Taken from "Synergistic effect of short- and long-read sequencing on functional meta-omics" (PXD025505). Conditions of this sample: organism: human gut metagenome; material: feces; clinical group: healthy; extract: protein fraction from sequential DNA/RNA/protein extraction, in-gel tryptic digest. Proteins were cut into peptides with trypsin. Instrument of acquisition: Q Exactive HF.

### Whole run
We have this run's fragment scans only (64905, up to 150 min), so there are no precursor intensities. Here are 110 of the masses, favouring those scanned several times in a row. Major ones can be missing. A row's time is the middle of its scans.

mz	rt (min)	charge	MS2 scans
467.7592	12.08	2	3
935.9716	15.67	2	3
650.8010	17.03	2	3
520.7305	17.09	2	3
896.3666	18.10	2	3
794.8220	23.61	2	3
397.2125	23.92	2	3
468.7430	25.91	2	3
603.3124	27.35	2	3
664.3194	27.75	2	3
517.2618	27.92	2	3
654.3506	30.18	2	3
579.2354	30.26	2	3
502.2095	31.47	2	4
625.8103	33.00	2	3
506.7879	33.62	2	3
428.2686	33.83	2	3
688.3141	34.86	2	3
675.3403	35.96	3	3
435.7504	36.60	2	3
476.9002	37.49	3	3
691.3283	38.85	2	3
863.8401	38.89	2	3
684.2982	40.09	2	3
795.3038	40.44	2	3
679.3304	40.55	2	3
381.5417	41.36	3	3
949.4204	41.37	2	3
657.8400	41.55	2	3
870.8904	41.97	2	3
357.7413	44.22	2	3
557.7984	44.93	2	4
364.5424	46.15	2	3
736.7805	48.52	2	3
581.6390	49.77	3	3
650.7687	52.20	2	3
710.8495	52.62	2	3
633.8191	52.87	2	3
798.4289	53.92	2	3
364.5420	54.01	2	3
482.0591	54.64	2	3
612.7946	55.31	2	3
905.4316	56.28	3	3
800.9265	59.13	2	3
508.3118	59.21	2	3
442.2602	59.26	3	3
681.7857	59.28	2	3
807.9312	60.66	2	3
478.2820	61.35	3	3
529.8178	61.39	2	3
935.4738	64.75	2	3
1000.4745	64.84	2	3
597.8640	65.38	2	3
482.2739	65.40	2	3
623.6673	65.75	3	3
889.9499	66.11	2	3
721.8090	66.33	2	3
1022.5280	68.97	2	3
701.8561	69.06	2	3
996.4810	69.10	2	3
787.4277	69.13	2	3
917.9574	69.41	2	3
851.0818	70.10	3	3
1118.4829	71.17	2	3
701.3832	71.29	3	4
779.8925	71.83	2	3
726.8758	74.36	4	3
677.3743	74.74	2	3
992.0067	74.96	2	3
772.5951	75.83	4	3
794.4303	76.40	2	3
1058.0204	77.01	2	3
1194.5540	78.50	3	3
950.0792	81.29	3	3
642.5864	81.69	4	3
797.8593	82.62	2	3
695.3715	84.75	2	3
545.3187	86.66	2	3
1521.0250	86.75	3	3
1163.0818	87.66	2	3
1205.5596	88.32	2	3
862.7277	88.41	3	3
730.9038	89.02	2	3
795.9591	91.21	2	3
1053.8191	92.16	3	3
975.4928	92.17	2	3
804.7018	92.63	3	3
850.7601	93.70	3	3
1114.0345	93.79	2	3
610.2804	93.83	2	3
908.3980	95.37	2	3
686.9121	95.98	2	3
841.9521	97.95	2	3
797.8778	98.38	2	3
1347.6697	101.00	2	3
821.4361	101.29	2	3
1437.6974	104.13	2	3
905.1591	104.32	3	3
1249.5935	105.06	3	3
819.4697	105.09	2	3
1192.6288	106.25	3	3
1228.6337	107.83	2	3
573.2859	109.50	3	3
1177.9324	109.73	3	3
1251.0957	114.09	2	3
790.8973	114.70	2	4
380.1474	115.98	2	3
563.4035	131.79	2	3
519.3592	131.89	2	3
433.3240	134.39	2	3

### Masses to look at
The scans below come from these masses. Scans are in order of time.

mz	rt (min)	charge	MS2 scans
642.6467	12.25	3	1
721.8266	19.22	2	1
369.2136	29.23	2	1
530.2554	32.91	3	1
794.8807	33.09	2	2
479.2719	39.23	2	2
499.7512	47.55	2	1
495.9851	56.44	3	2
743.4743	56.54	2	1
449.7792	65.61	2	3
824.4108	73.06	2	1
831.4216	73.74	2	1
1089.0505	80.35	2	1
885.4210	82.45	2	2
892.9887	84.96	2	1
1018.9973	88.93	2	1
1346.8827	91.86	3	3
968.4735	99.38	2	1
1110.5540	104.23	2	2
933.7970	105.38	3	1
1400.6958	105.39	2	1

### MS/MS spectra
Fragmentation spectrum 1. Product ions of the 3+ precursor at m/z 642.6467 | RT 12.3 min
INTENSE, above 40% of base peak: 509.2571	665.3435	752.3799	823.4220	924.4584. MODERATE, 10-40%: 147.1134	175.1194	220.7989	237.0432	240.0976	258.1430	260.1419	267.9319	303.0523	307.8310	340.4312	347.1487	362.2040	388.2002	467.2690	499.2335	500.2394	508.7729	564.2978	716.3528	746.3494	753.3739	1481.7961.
Ion assignments:
147.1134  y1
362.2040  y3
564.2978  y5
665.3435  y6
752.3799  y7
823.4220  y8
924.4584  y9
260.1419  b2
388.2002  b3
746.3494  b6
258.1430  y2-NH3
499.2335  b4-H2O
Suggested sequence: MKQETQQQTASTTTSQK (0.99)

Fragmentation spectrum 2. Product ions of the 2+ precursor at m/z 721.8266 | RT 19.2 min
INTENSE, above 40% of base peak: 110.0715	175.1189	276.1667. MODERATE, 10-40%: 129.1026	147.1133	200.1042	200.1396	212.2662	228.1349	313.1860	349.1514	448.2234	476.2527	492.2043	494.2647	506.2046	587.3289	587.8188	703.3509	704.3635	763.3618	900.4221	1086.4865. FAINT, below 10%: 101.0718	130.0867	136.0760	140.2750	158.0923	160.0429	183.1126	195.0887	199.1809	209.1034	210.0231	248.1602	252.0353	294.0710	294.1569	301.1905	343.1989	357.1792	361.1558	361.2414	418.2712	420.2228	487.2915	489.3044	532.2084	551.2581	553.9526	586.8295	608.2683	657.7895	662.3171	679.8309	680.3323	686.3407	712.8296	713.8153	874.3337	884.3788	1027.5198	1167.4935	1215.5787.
Ion assignments:
175.1189  y1
276.1667  y2
662.3171  y6
763.3618  y7
900.4221  y8
1086.4865  y10
608.2683  y11^2
228.1349  b2
357.1792  b3
1167.4935  b11
158.0923  y1-NH3
200.1396  a2
712.8296  precursor-H2O^2
209.1034  int AH
110.0715  H immonium
Suggested sequence: NLEDAHTAEADTR (0.99)

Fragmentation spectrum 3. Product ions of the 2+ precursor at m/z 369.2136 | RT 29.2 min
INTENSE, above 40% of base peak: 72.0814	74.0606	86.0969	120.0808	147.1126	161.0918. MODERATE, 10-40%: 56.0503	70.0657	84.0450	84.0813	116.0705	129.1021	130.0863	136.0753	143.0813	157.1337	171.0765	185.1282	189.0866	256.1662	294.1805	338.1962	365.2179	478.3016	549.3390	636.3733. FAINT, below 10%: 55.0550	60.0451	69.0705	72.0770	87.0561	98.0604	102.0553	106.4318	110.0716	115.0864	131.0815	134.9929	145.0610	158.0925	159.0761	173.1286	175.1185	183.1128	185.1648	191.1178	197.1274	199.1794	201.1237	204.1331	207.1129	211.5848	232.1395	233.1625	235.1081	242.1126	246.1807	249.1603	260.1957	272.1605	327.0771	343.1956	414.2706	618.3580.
Ion assignments:
147.1126  y1
294.1805  y2
365.2179  y3
478.3016  y4
549.3390  y5
636.3733  y6
189.0866  b2
129.1021  y1-H2O
130.0863  y1-NH3
618.3580  y6-H2O
171.0765  b2-H2O
242.1126  b3-H2O
74.0606  a1
161.0918  a2
131.0815  int SA-CO
157.1337  int AL-CO
159.0761  int SA
185.1282  int AL
256.1662  int ALA
272.1605  int SAL
343.1956  int SALA
60.0451  S immonium
84.0813  K-NH3 immonium
86.0969  L/I immonium
120.0808  F immonium
Suggested sequence: TSALAFK (0.99)

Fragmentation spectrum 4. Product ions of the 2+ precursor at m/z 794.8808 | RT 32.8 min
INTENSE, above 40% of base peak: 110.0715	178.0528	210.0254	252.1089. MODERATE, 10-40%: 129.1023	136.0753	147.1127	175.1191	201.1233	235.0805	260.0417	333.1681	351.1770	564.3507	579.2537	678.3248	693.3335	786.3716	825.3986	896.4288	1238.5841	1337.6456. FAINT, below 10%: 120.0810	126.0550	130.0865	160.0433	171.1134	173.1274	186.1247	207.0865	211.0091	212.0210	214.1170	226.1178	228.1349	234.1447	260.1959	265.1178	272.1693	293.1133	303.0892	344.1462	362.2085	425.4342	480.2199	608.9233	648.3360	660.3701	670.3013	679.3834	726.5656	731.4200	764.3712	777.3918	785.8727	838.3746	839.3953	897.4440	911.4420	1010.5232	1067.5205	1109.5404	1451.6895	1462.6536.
Ion assignments:
147.1127  y1
234.1447  y2
362.2085  y4
579.2537  y6
678.3248  y7
825.3986  y8
896.4288  y9
1109.5404  y11
1238.5841  y12
1337.6456  y13
1451.6895  y14
252.1089  b2
351.1770  b3
480.2199  b4
693.3335  b6
764.3712  b7
911.4420  b8
1010.5232  b9
1067.5205  b10
129.1023  y1-H2O
130.0865  y1-NH3
235.0805  b2-NH3
333.1681  b3-H2O
785.8727  precursor-H2O^2
786.3716  precursor-NH3^2
171.1134  int VA
186.1247  int NV-CO
214.1170  int NV
110.0715  H immonium
120.0810  F immonium
Suggested sequence: HNVENVAFVGC[Carbamidomethyl]GASK (0.99)

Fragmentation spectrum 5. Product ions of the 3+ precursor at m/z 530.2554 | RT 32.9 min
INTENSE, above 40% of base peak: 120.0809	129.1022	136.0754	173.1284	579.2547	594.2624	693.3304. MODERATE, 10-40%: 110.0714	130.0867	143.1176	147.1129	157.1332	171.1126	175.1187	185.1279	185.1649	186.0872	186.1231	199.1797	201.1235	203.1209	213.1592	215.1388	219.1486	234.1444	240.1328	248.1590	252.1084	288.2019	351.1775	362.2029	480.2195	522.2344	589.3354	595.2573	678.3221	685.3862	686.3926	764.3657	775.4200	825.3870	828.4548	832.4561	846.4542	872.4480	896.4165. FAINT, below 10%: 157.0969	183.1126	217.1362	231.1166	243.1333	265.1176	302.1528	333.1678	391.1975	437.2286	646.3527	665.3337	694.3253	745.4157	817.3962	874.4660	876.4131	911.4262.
Same neutral mass as scan 4, in a different charge state and at about the same time. Recurring here: scan 4's b6, b7, y1, y2, y4, y6, y7 and y8.
Ion assignments:
147.1129  y1
234.1444  y2
362.2029  y4
522.2344  y5
579.2547  y6
678.3221  y7
825.3870  y8
252.1084  b2
351.1775  b3
480.2195  b4
594.2624  b5
693.3304  b6
764.3657  b7
129.1022  y1-H2O
130.0867  y1-NH3
333.1678  b3-H2O
665.3337  a6
143.1176  int VA-CO
157.0969  int VG
171.1126  int VA
110.0714  H immonium
120.0809  F immonium
Suggested sequence: HNVENVAFVGC[Carbamidomethyl]GASK (0.99)

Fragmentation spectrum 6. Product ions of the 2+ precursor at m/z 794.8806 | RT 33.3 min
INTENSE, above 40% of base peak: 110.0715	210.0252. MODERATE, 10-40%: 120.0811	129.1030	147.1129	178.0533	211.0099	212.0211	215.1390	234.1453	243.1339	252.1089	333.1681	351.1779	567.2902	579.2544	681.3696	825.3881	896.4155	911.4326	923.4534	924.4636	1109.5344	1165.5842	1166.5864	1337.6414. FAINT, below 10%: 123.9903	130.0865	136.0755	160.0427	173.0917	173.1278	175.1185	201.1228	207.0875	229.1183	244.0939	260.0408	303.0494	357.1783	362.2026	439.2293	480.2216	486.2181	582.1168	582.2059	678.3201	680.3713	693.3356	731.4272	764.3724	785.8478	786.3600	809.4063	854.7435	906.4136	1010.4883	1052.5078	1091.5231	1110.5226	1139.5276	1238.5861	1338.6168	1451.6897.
The same precursor as scan 4. Recurring here: scan 4's y6, y7, y8, y9, y11, y12, y13 and y14.
Ion assignments:
147.1129  y1
234.1453  y2
362.2026  y4
579.2544  y6
678.3201  y7
825.3881  y8
896.4155  y9
1109.5344  y11
1238.5861  y12
1337.6414  y13
1451.6897  y14
252.1089  b2
351.1779  b3
480.2216  b4
693.3356  b6
764.3724  b7
911.4326  b8
1010.4883  b9
129.1030  y1-H2O
130.0865  y1-NH3
1091.5231  y11-H2O
333.1681  b3-H2O
786.3600  precursor-NH3^2
201.1228  int VE-CO
229.1183  int VE
244.0939  int EN
110.0715  H immonium
120.0811  F immonium
Suggested sequence: HNVENVAFVGC[Carbamidomethyl]GASK (0.99)

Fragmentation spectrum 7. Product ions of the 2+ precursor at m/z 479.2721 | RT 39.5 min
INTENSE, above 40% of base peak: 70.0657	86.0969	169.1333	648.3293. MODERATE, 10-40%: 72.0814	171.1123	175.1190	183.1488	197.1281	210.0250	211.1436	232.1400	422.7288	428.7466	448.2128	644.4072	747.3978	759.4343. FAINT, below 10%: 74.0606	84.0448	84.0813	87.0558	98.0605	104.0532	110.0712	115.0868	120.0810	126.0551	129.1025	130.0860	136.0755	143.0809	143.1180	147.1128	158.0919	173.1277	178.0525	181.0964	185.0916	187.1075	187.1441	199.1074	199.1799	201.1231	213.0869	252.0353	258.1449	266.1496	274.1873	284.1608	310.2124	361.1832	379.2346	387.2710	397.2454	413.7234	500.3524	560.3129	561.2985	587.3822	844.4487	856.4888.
Ion assignments:
175.1190  y1
232.1400  y2
361.1832  y3
448.2128  y4
561.2985  y5
648.3293  y6
747.3978  y7
844.4487  y8
422.7288  y8^2
211.1436  b2
310.2124  b3
397.2454  b4
158.0919  y1-NH3
413.7234  y8-H2O^2
379.2346  b4-H2O
183.1488  a2
169.1333  int PV-CO
173.1277  int SL-CO
187.1075  int VS
197.1281  int PV
201.1231  int SL
266.1496  int PVS-H2O
284.1608  int PVS
70.0657  P immonium
72.0814  V immonium
84.0448  E-H2O immonium
86.0969  L/I immonium
Suggested sequence: LPVSLSEGR (0.98)
Apparently also in the isolation window: TPDGSLLVR (2+), giving b2 199.1074, y2 274.1873, y3 387.2710, y4 500.3524, y5 587.3822, y6 644.4072, y7 759.4343, y8 856.4888

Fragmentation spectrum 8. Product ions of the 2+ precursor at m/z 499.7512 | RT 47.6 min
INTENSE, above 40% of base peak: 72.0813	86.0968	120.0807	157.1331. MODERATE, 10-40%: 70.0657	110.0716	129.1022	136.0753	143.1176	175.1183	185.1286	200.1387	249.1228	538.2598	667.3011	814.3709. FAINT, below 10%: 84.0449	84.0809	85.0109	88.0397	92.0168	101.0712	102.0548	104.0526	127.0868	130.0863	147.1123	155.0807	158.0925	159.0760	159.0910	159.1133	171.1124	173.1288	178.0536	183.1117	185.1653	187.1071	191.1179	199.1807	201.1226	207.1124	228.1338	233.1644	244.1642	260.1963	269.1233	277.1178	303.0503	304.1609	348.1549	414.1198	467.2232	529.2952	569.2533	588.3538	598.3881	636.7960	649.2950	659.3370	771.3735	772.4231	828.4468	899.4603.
Ion assignments:
175.1183  y1
304.1609  y2
467.2232  y3
538.2598  y4
667.3011  y5
814.3709  y6
185.1286  b2
158.0925  y1-NH3
649.2950  y5-H2O
157.1331  a2
249.1228  int FE-CO
277.1178  int FE
348.1549  int FEA
84.0449  E-H2O immonium
86.0968  L/I immonium
102.0548  E immonium
120.0807  F immonium
136.0753  Y immonium
Suggested sequence: ALFEAYER (0.99)

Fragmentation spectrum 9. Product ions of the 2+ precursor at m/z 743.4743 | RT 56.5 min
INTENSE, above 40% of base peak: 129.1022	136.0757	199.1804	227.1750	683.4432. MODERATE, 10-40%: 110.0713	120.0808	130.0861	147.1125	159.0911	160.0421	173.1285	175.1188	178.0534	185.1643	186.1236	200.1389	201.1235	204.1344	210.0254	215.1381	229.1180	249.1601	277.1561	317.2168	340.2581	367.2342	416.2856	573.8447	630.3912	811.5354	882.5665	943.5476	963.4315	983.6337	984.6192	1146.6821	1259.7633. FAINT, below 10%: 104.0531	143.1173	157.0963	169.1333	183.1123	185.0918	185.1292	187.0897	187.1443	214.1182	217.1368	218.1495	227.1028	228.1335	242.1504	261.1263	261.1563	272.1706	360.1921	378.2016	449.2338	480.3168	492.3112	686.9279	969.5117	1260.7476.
Ion assignments:
147.1125  y1
204.1344  y2
317.2168  y3
416.2856  y4
683.4432  y7
811.5354  y8
882.5665  y9
983.6337  y10
492.3112  y10^2
1146.6821  y11
573.8447  y11^2
1259.7633  y12
630.3912  y12^2
686.9279  y13^2
227.1750  b2
340.2581  b3
129.1022  y1-H2O
130.0861  y1-NH3
186.1236  y2-H2O
199.1804  a2
200.1389  int AK
249.1601  int IY-CO
277.1561  int IY
360.1921  int IYT-H2O
367.2342  int PGIV
378.2016  int IYT
480.3168  int PGIVI
136.0757  Y immonium
Suggested sequence: IIIYTAKPGIVIGK (0.99)

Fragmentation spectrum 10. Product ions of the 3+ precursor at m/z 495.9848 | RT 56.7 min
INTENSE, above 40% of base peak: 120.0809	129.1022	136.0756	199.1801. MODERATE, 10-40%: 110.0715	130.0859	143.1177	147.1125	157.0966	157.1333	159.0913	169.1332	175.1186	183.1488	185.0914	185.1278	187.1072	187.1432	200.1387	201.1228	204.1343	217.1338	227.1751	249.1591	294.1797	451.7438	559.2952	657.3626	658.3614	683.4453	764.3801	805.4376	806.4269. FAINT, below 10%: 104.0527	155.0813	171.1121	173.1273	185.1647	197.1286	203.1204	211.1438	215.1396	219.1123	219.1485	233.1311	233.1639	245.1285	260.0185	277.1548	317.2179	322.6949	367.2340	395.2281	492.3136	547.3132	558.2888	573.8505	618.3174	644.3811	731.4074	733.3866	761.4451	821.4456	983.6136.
The same neutral mass as scan 9, in a different charge state and at about the same time. The peaks in common include that scan's b2, y1, y2, y3, y7, y10, y10^2 and y11^2.
Ion assignments:
147.1125  y1
204.1343  y2
317.2179  y3
683.4453  y7
983.6136  y10
492.3136  y10^2
573.8505  y11^2
227.1751  b2
129.1022  y1-H2O
130.0859  y1-NH3
187.1072  y2-NH3
199.1801  a2
367.2340  int PGIV
136.0756  Y immonium
Suggested sequence: IIIYTAKPGIVIGK (0.99)

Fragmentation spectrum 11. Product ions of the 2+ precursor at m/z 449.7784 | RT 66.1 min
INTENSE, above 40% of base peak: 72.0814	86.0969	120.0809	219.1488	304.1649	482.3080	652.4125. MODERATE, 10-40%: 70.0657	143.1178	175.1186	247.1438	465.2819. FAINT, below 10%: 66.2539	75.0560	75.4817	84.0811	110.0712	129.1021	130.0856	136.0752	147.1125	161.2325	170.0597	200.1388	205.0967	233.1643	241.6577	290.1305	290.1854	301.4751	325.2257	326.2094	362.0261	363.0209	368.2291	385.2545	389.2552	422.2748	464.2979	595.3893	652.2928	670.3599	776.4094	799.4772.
Ion assignments:
175.1186  y1
385.2545  y3
482.3080  y4
241.6577  y4^2
595.3893  y5
652.4125  y6
799.4772  y7
247.1438  b2
304.1649  b3
368.2291  y3-NH3
464.2979  y4-H2O
465.2819  y4-NH3
219.1488  a2
205.0967  int FG
70.0657  P immonium
72.0814  V immonium
86.0969  L/I immonium
120.0809  F immonium
Suggested sequence: VFGIPPLR (0.95)

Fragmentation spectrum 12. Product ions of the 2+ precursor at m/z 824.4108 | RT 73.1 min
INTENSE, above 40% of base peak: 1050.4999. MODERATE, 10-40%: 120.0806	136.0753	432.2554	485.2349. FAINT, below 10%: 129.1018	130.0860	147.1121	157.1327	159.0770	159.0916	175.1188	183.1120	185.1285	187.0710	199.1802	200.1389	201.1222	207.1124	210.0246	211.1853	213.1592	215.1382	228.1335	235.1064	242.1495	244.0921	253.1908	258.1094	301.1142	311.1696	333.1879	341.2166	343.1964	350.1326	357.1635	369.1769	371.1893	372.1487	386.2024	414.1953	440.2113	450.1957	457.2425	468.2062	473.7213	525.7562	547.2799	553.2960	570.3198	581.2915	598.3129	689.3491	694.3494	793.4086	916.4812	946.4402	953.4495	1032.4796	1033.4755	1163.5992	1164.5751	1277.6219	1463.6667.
Ion assignments:
175.1188  y1
333.1879  y3
432.2554  y4
547.2799  y5
694.3494  y6
793.4086  y7
953.4495  y8
1050.4999  y9
525.7562  y9^2
1163.5992  y10
1277.6219  y11
1463.6667  y13
185.1285  b2
242.1495  b3
371.1893  b4
485.2349  b5
598.3129  b6
1032.4796  y9-H2O
1033.4755  y9-NH3
468.2062  b5-NH3
581.2915  b6-NH3
157.1327  a2
343.1964  a4
457.2425  a5
570.3198  a6
159.0770  int SA
187.0710  int GE
200.1389  int NL-CO
228.1335  int NL
244.0921  int EN
258.1094  int AGE
301.1142  int GEN
372.1487  int AGEN
414.1953  int GENL
120.0806  F immonium
Suggested sequence: IAGENLPC[Carbamidomethyl]VFDVSAR (0.99)

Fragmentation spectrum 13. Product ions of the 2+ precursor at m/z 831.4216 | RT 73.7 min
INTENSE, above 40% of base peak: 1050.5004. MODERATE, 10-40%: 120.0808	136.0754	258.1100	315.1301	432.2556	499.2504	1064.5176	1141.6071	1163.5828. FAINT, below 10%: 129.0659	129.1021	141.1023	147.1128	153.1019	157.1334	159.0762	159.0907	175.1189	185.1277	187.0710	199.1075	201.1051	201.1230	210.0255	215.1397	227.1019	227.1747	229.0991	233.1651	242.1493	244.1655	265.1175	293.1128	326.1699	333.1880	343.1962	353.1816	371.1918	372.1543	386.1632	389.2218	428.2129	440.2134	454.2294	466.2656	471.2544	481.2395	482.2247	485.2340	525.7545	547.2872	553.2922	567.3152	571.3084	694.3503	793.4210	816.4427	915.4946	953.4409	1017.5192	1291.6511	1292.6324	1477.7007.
Against scan 12, the neutral mass is about 14.02 Da heavier. Shared peaks include scan 12's b4, b5, y1, y3, y4, y5, y6 and y7. Shifted by that mass: that scan's y9 to 1064.5176, y11 to 1291.6511, y13 to 1477.7007.
Ion assignments:
175.1189  y1
333.1880  y3
432.2556  y4
547.2872  y5
694.3503  y6
793.4210  y7
1064.5176  y9
1291.6511  y11
1477.7007  y13
185.1277  b2
242.1493  b3
371.1918  b4
485.2340  b5
353.1816  b4-H2O
157.1334  a2
343.1962  a4
258.1100  int AGE
454.2294  int ENLP
120.0808  F immonium
Suggested sequence: IAGENLPC[Propionamide]VFDVSAR (0.75)

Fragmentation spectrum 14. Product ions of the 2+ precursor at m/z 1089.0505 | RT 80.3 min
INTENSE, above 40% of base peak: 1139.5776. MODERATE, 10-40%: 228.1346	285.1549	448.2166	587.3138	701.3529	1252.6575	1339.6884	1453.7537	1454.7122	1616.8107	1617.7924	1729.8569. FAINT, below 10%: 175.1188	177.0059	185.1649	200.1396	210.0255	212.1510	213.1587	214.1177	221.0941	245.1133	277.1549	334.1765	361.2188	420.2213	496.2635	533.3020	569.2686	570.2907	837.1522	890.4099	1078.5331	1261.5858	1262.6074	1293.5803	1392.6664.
Ion assignments:
175.1188  y1
361.2188  y3
587.3138  y5
701.3529  y6
1139.5776  y10
570.2907  y10^2
1252.6575  y11
1339.6884  y12
1453.7537  y13
1616.8107  y14
1729.8569  y15
228.1346  b2
285.1549  b3
448.2166  b4
200.1396  a2
420.2213  a4
277.1549  int YL
334.1765  int LGY
Suggested sequence: NLGYLYNSLPNNLNPESVR (0.99)

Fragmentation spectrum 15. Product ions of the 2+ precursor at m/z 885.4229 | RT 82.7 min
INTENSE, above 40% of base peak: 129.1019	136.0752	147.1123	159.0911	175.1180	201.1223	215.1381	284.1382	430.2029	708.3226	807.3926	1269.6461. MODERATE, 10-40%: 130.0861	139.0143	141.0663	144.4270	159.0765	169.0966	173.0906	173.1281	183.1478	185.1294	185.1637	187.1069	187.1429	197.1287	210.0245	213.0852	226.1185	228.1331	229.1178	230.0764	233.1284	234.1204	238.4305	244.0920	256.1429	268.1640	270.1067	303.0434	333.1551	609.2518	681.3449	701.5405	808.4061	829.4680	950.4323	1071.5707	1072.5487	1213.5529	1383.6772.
Ion assignments: nothing assigned
Suggested sequence: not identified

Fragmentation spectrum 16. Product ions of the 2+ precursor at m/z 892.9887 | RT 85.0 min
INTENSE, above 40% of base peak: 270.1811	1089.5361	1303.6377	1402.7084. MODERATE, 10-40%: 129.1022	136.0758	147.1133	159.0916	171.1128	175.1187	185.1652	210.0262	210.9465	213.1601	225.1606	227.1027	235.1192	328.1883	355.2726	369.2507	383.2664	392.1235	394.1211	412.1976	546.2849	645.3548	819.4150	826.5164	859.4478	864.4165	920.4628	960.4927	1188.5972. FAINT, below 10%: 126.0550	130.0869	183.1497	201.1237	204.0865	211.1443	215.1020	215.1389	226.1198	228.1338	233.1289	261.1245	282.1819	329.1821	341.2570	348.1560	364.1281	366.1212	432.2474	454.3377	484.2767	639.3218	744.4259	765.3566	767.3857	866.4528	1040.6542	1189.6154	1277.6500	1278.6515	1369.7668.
Ion assignments:
147.1133  y1
432.2474  y4
546.2849  y5
645.3548  y6
744.4259  y7
859.4478  y8
960.4927  y9
1089.5361  y10
1188.5972  y11
1303.6377  y12
1402.7084  y13
171.1128  b2
270.1811  b3
383.2664  b4
129.1022  y1-H2O
130.0869  y1-NH3
355.2726  a4
185.1652  int VL-CO
213.1601  int VL
215.1020  int VD
328.1883  int LVD
369.2507  int GVLV
Suggested sequence: IGVLVDVETDVVNDAVK (0.99)

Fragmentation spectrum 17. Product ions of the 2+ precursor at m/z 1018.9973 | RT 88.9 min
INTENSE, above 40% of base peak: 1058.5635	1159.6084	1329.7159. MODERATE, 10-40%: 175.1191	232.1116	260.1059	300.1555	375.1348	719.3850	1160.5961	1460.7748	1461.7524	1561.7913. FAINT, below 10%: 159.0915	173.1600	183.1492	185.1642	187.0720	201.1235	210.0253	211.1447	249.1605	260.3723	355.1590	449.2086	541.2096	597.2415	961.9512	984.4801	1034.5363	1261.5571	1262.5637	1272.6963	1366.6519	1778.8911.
Ion assignments:
175.1191  y1
719.3850  y7
1058.5635  y10
1159.6084  y11
1272.6963  y12
1329.7159  y13
1561.7913  y15
260.1059  b2
375.1348  b3
232.1116  a2
183.1492  int PL-CO
187.0720  int EG
211.1447  int PL
300.1555  int LEG
Suggested sequence: C[Carbamidomethyl]VDTTMGLTPLEGVVMGTR (0.99)

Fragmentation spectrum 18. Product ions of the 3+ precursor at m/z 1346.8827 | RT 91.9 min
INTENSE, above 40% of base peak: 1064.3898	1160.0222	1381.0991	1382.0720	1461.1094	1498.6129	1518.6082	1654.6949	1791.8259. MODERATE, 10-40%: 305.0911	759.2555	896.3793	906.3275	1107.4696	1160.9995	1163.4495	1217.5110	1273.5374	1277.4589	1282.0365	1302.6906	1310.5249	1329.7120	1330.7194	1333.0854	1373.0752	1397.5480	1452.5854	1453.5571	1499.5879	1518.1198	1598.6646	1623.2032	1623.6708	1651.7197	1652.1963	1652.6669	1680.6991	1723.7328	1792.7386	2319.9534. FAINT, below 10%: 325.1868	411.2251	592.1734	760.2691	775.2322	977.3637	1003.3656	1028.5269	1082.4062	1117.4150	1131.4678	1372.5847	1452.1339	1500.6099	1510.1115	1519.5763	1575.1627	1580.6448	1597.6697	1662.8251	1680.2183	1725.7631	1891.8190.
Ion assignments: nothing assigned
Suggested sequence: unassigned

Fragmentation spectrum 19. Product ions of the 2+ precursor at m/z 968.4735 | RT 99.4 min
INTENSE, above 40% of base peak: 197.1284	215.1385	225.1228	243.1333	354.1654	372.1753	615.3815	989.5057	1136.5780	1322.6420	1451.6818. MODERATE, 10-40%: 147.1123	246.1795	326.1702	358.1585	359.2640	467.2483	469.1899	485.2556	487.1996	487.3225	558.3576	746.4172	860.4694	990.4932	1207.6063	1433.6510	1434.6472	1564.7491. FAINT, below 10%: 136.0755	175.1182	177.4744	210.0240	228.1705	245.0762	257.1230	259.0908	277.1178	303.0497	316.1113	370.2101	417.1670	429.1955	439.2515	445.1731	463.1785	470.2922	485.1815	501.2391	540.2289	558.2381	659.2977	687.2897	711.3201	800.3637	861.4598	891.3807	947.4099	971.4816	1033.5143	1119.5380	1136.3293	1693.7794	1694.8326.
Ion assignments:
147.1123  y1
246.1795  y2
359.2640  y3
487.3225  y4
558.3576  y5
615.3815  y6
746.4172  y7
860.4694  y8
989.5057  y9
1136.5780  y10
1207.6063  y11
1322.6420  y12
1451.6818  y13
1564.7491  y14
1693.7794  y15
243.1333  b2
372.1753  b3
485.2556  b4
800.3637  b7
228.1705  y2-H2O
470.2922  y4-NH3
971.4816  y9-H2O
1119.5380  y10-NH3
1433.6510  y13-H2O
1434.6472  y13-NH3
225.1228  b2-H2O
354.1654  b3-H2O
467.2483  b4-H2O
711.3201  b6-H2O
215.1385  a2
245.0762  int ED
257.1230  int GAQ
277.1178  int FE
316.1113  int EDA
358.1585  int LED
370.2101  int GAQL
429.1955  int LEDA
463.1785  int EDAF
487.1996  int ELED
Suggested sequence: EIELEDAFENMGAQLVK (0.65); else EIELEDAFENMGAQIVK (0.30)
The sequence fits with Ile and with Leu.

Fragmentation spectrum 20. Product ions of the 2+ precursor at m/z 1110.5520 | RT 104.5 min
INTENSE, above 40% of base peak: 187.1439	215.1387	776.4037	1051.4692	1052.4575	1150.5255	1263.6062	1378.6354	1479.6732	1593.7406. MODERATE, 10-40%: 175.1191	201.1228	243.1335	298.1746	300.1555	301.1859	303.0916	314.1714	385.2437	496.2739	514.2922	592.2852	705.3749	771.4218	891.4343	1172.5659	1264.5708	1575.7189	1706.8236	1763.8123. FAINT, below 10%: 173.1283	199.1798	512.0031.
Ion assignments:
175.1191  y1
592.2852  y5
705.3749  y6
776.4037  y7
891.4343  y8
1051.4692  y9
1150.5255  y10
1263.6062  y11
1378.6354  y12
1479.6732  y13
1593.7406  y14
1706.8236  y15
201.1228  b2
514.2922  b5
1575.7189  y14-H2O
496.2739  b5-H2O
173.1283  a2
215.1387  int LE-CO
243.1335  int LE
300.1555  int DAI
314.1714  int LEA
Suggested sequence: TVLEALNTDLVC[Carbamidomethyl]DAINTAMR (0.99)

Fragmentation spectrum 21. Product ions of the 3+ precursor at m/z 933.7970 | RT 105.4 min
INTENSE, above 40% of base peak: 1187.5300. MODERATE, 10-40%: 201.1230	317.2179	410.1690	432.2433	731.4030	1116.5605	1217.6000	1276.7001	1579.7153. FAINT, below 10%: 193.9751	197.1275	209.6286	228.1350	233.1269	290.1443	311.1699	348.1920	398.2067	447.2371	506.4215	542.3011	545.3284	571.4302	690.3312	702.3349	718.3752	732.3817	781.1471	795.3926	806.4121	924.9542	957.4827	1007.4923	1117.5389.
Ion assignments:
317.2179  y3
432.2433  y4
545.3284  y5
731.4030  y6
1116.5605  y9
1217.6000  y10
1579.7153  y14
201.1230  b2
348.1920  b3
806.4121  b7
1007.4923  b9
311.1699  int PVN
410.1690  int FFD
Suggested sequence: TVFFDPVNSLVSGSMTEQQWIDGIK selected as M+1 (0.90)

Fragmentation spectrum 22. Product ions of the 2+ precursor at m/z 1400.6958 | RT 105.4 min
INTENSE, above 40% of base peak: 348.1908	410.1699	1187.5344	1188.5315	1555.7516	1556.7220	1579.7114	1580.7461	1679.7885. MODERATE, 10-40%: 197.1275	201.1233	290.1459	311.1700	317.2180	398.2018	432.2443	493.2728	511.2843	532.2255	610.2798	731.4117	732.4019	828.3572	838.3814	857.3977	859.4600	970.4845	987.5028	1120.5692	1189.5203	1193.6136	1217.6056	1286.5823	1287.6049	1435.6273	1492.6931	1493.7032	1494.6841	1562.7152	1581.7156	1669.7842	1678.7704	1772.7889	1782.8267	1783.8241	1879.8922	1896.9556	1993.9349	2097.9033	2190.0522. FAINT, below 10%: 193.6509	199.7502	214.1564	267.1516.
Ion assignments:
317.2180  y3
432.2443  y4
731.4117  y6
859.4600  y7
1493.7032  y13
1580.7461  y14
1679.7885  y15
1879.8922  y17
1993.9349  y18
2190.0522  y20
201.1233  b2
348.1908  b3
610.2798  b5
1120.5692  b10
970.4845  y8-H2O
1562.7152  y14-H2O
1217.6056  y22-H2O^2
311.1700  int PVN
398.2018  int PVNS
410.1699  int FFD
511.2843  int PVNSL
Suggested sequence: TVFFDPVNSLVSGSMTEQ[Deamidated]QWIDGIK selected as M+1 (0.80); else TVFFDPVNSLVSGSMTEQQ[Deamidated]WIDGIK selected as M+1 (0.10)

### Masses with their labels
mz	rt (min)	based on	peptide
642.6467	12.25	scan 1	MKQETQQQTASTTTSQK
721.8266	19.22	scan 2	NLEDAHTAEADTR
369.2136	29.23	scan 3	TSALAFK
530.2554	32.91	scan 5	HNVENVAFVGC[Carbamidomethyl]GASK
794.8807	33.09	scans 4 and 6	HNVENVAFVGC[Carbamidomethyl]GASK
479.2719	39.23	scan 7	LPVSLSEGR
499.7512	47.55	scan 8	ALFEAYER
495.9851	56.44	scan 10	IIIYTAKPGIVIGK
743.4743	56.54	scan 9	IIIYTAKPGIVIGK
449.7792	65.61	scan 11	VFGIPPLR
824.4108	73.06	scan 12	IAGENLPC[Carbamidomethyl]VFDVSAR
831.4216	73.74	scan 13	IAGENLPC[Propionamide]VFDVSAR (uncertain)
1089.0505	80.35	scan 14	NLGYLYNSLPNNLNPESVR
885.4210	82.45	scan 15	unknown
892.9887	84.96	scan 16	IGVLVDVETDVVNDAVK
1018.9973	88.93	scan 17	C[Carbamidomethyl]VDTTMGLTPLEGVVMGTR
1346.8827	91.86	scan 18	unknown
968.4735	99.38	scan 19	EIELEDAFENMGAQLVK (I or L uncertain)
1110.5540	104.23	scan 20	TVLEALNTDLVC[Carbamidomethyl]DAINTAMR
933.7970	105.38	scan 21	TVFFDPVNSLVSGSMTEQQWIDGIK selected as M+1
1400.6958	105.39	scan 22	TVFFDPVNSLVSGSMTEQ[Deamidated]QWIDGIK selected as M+1 (uncertain)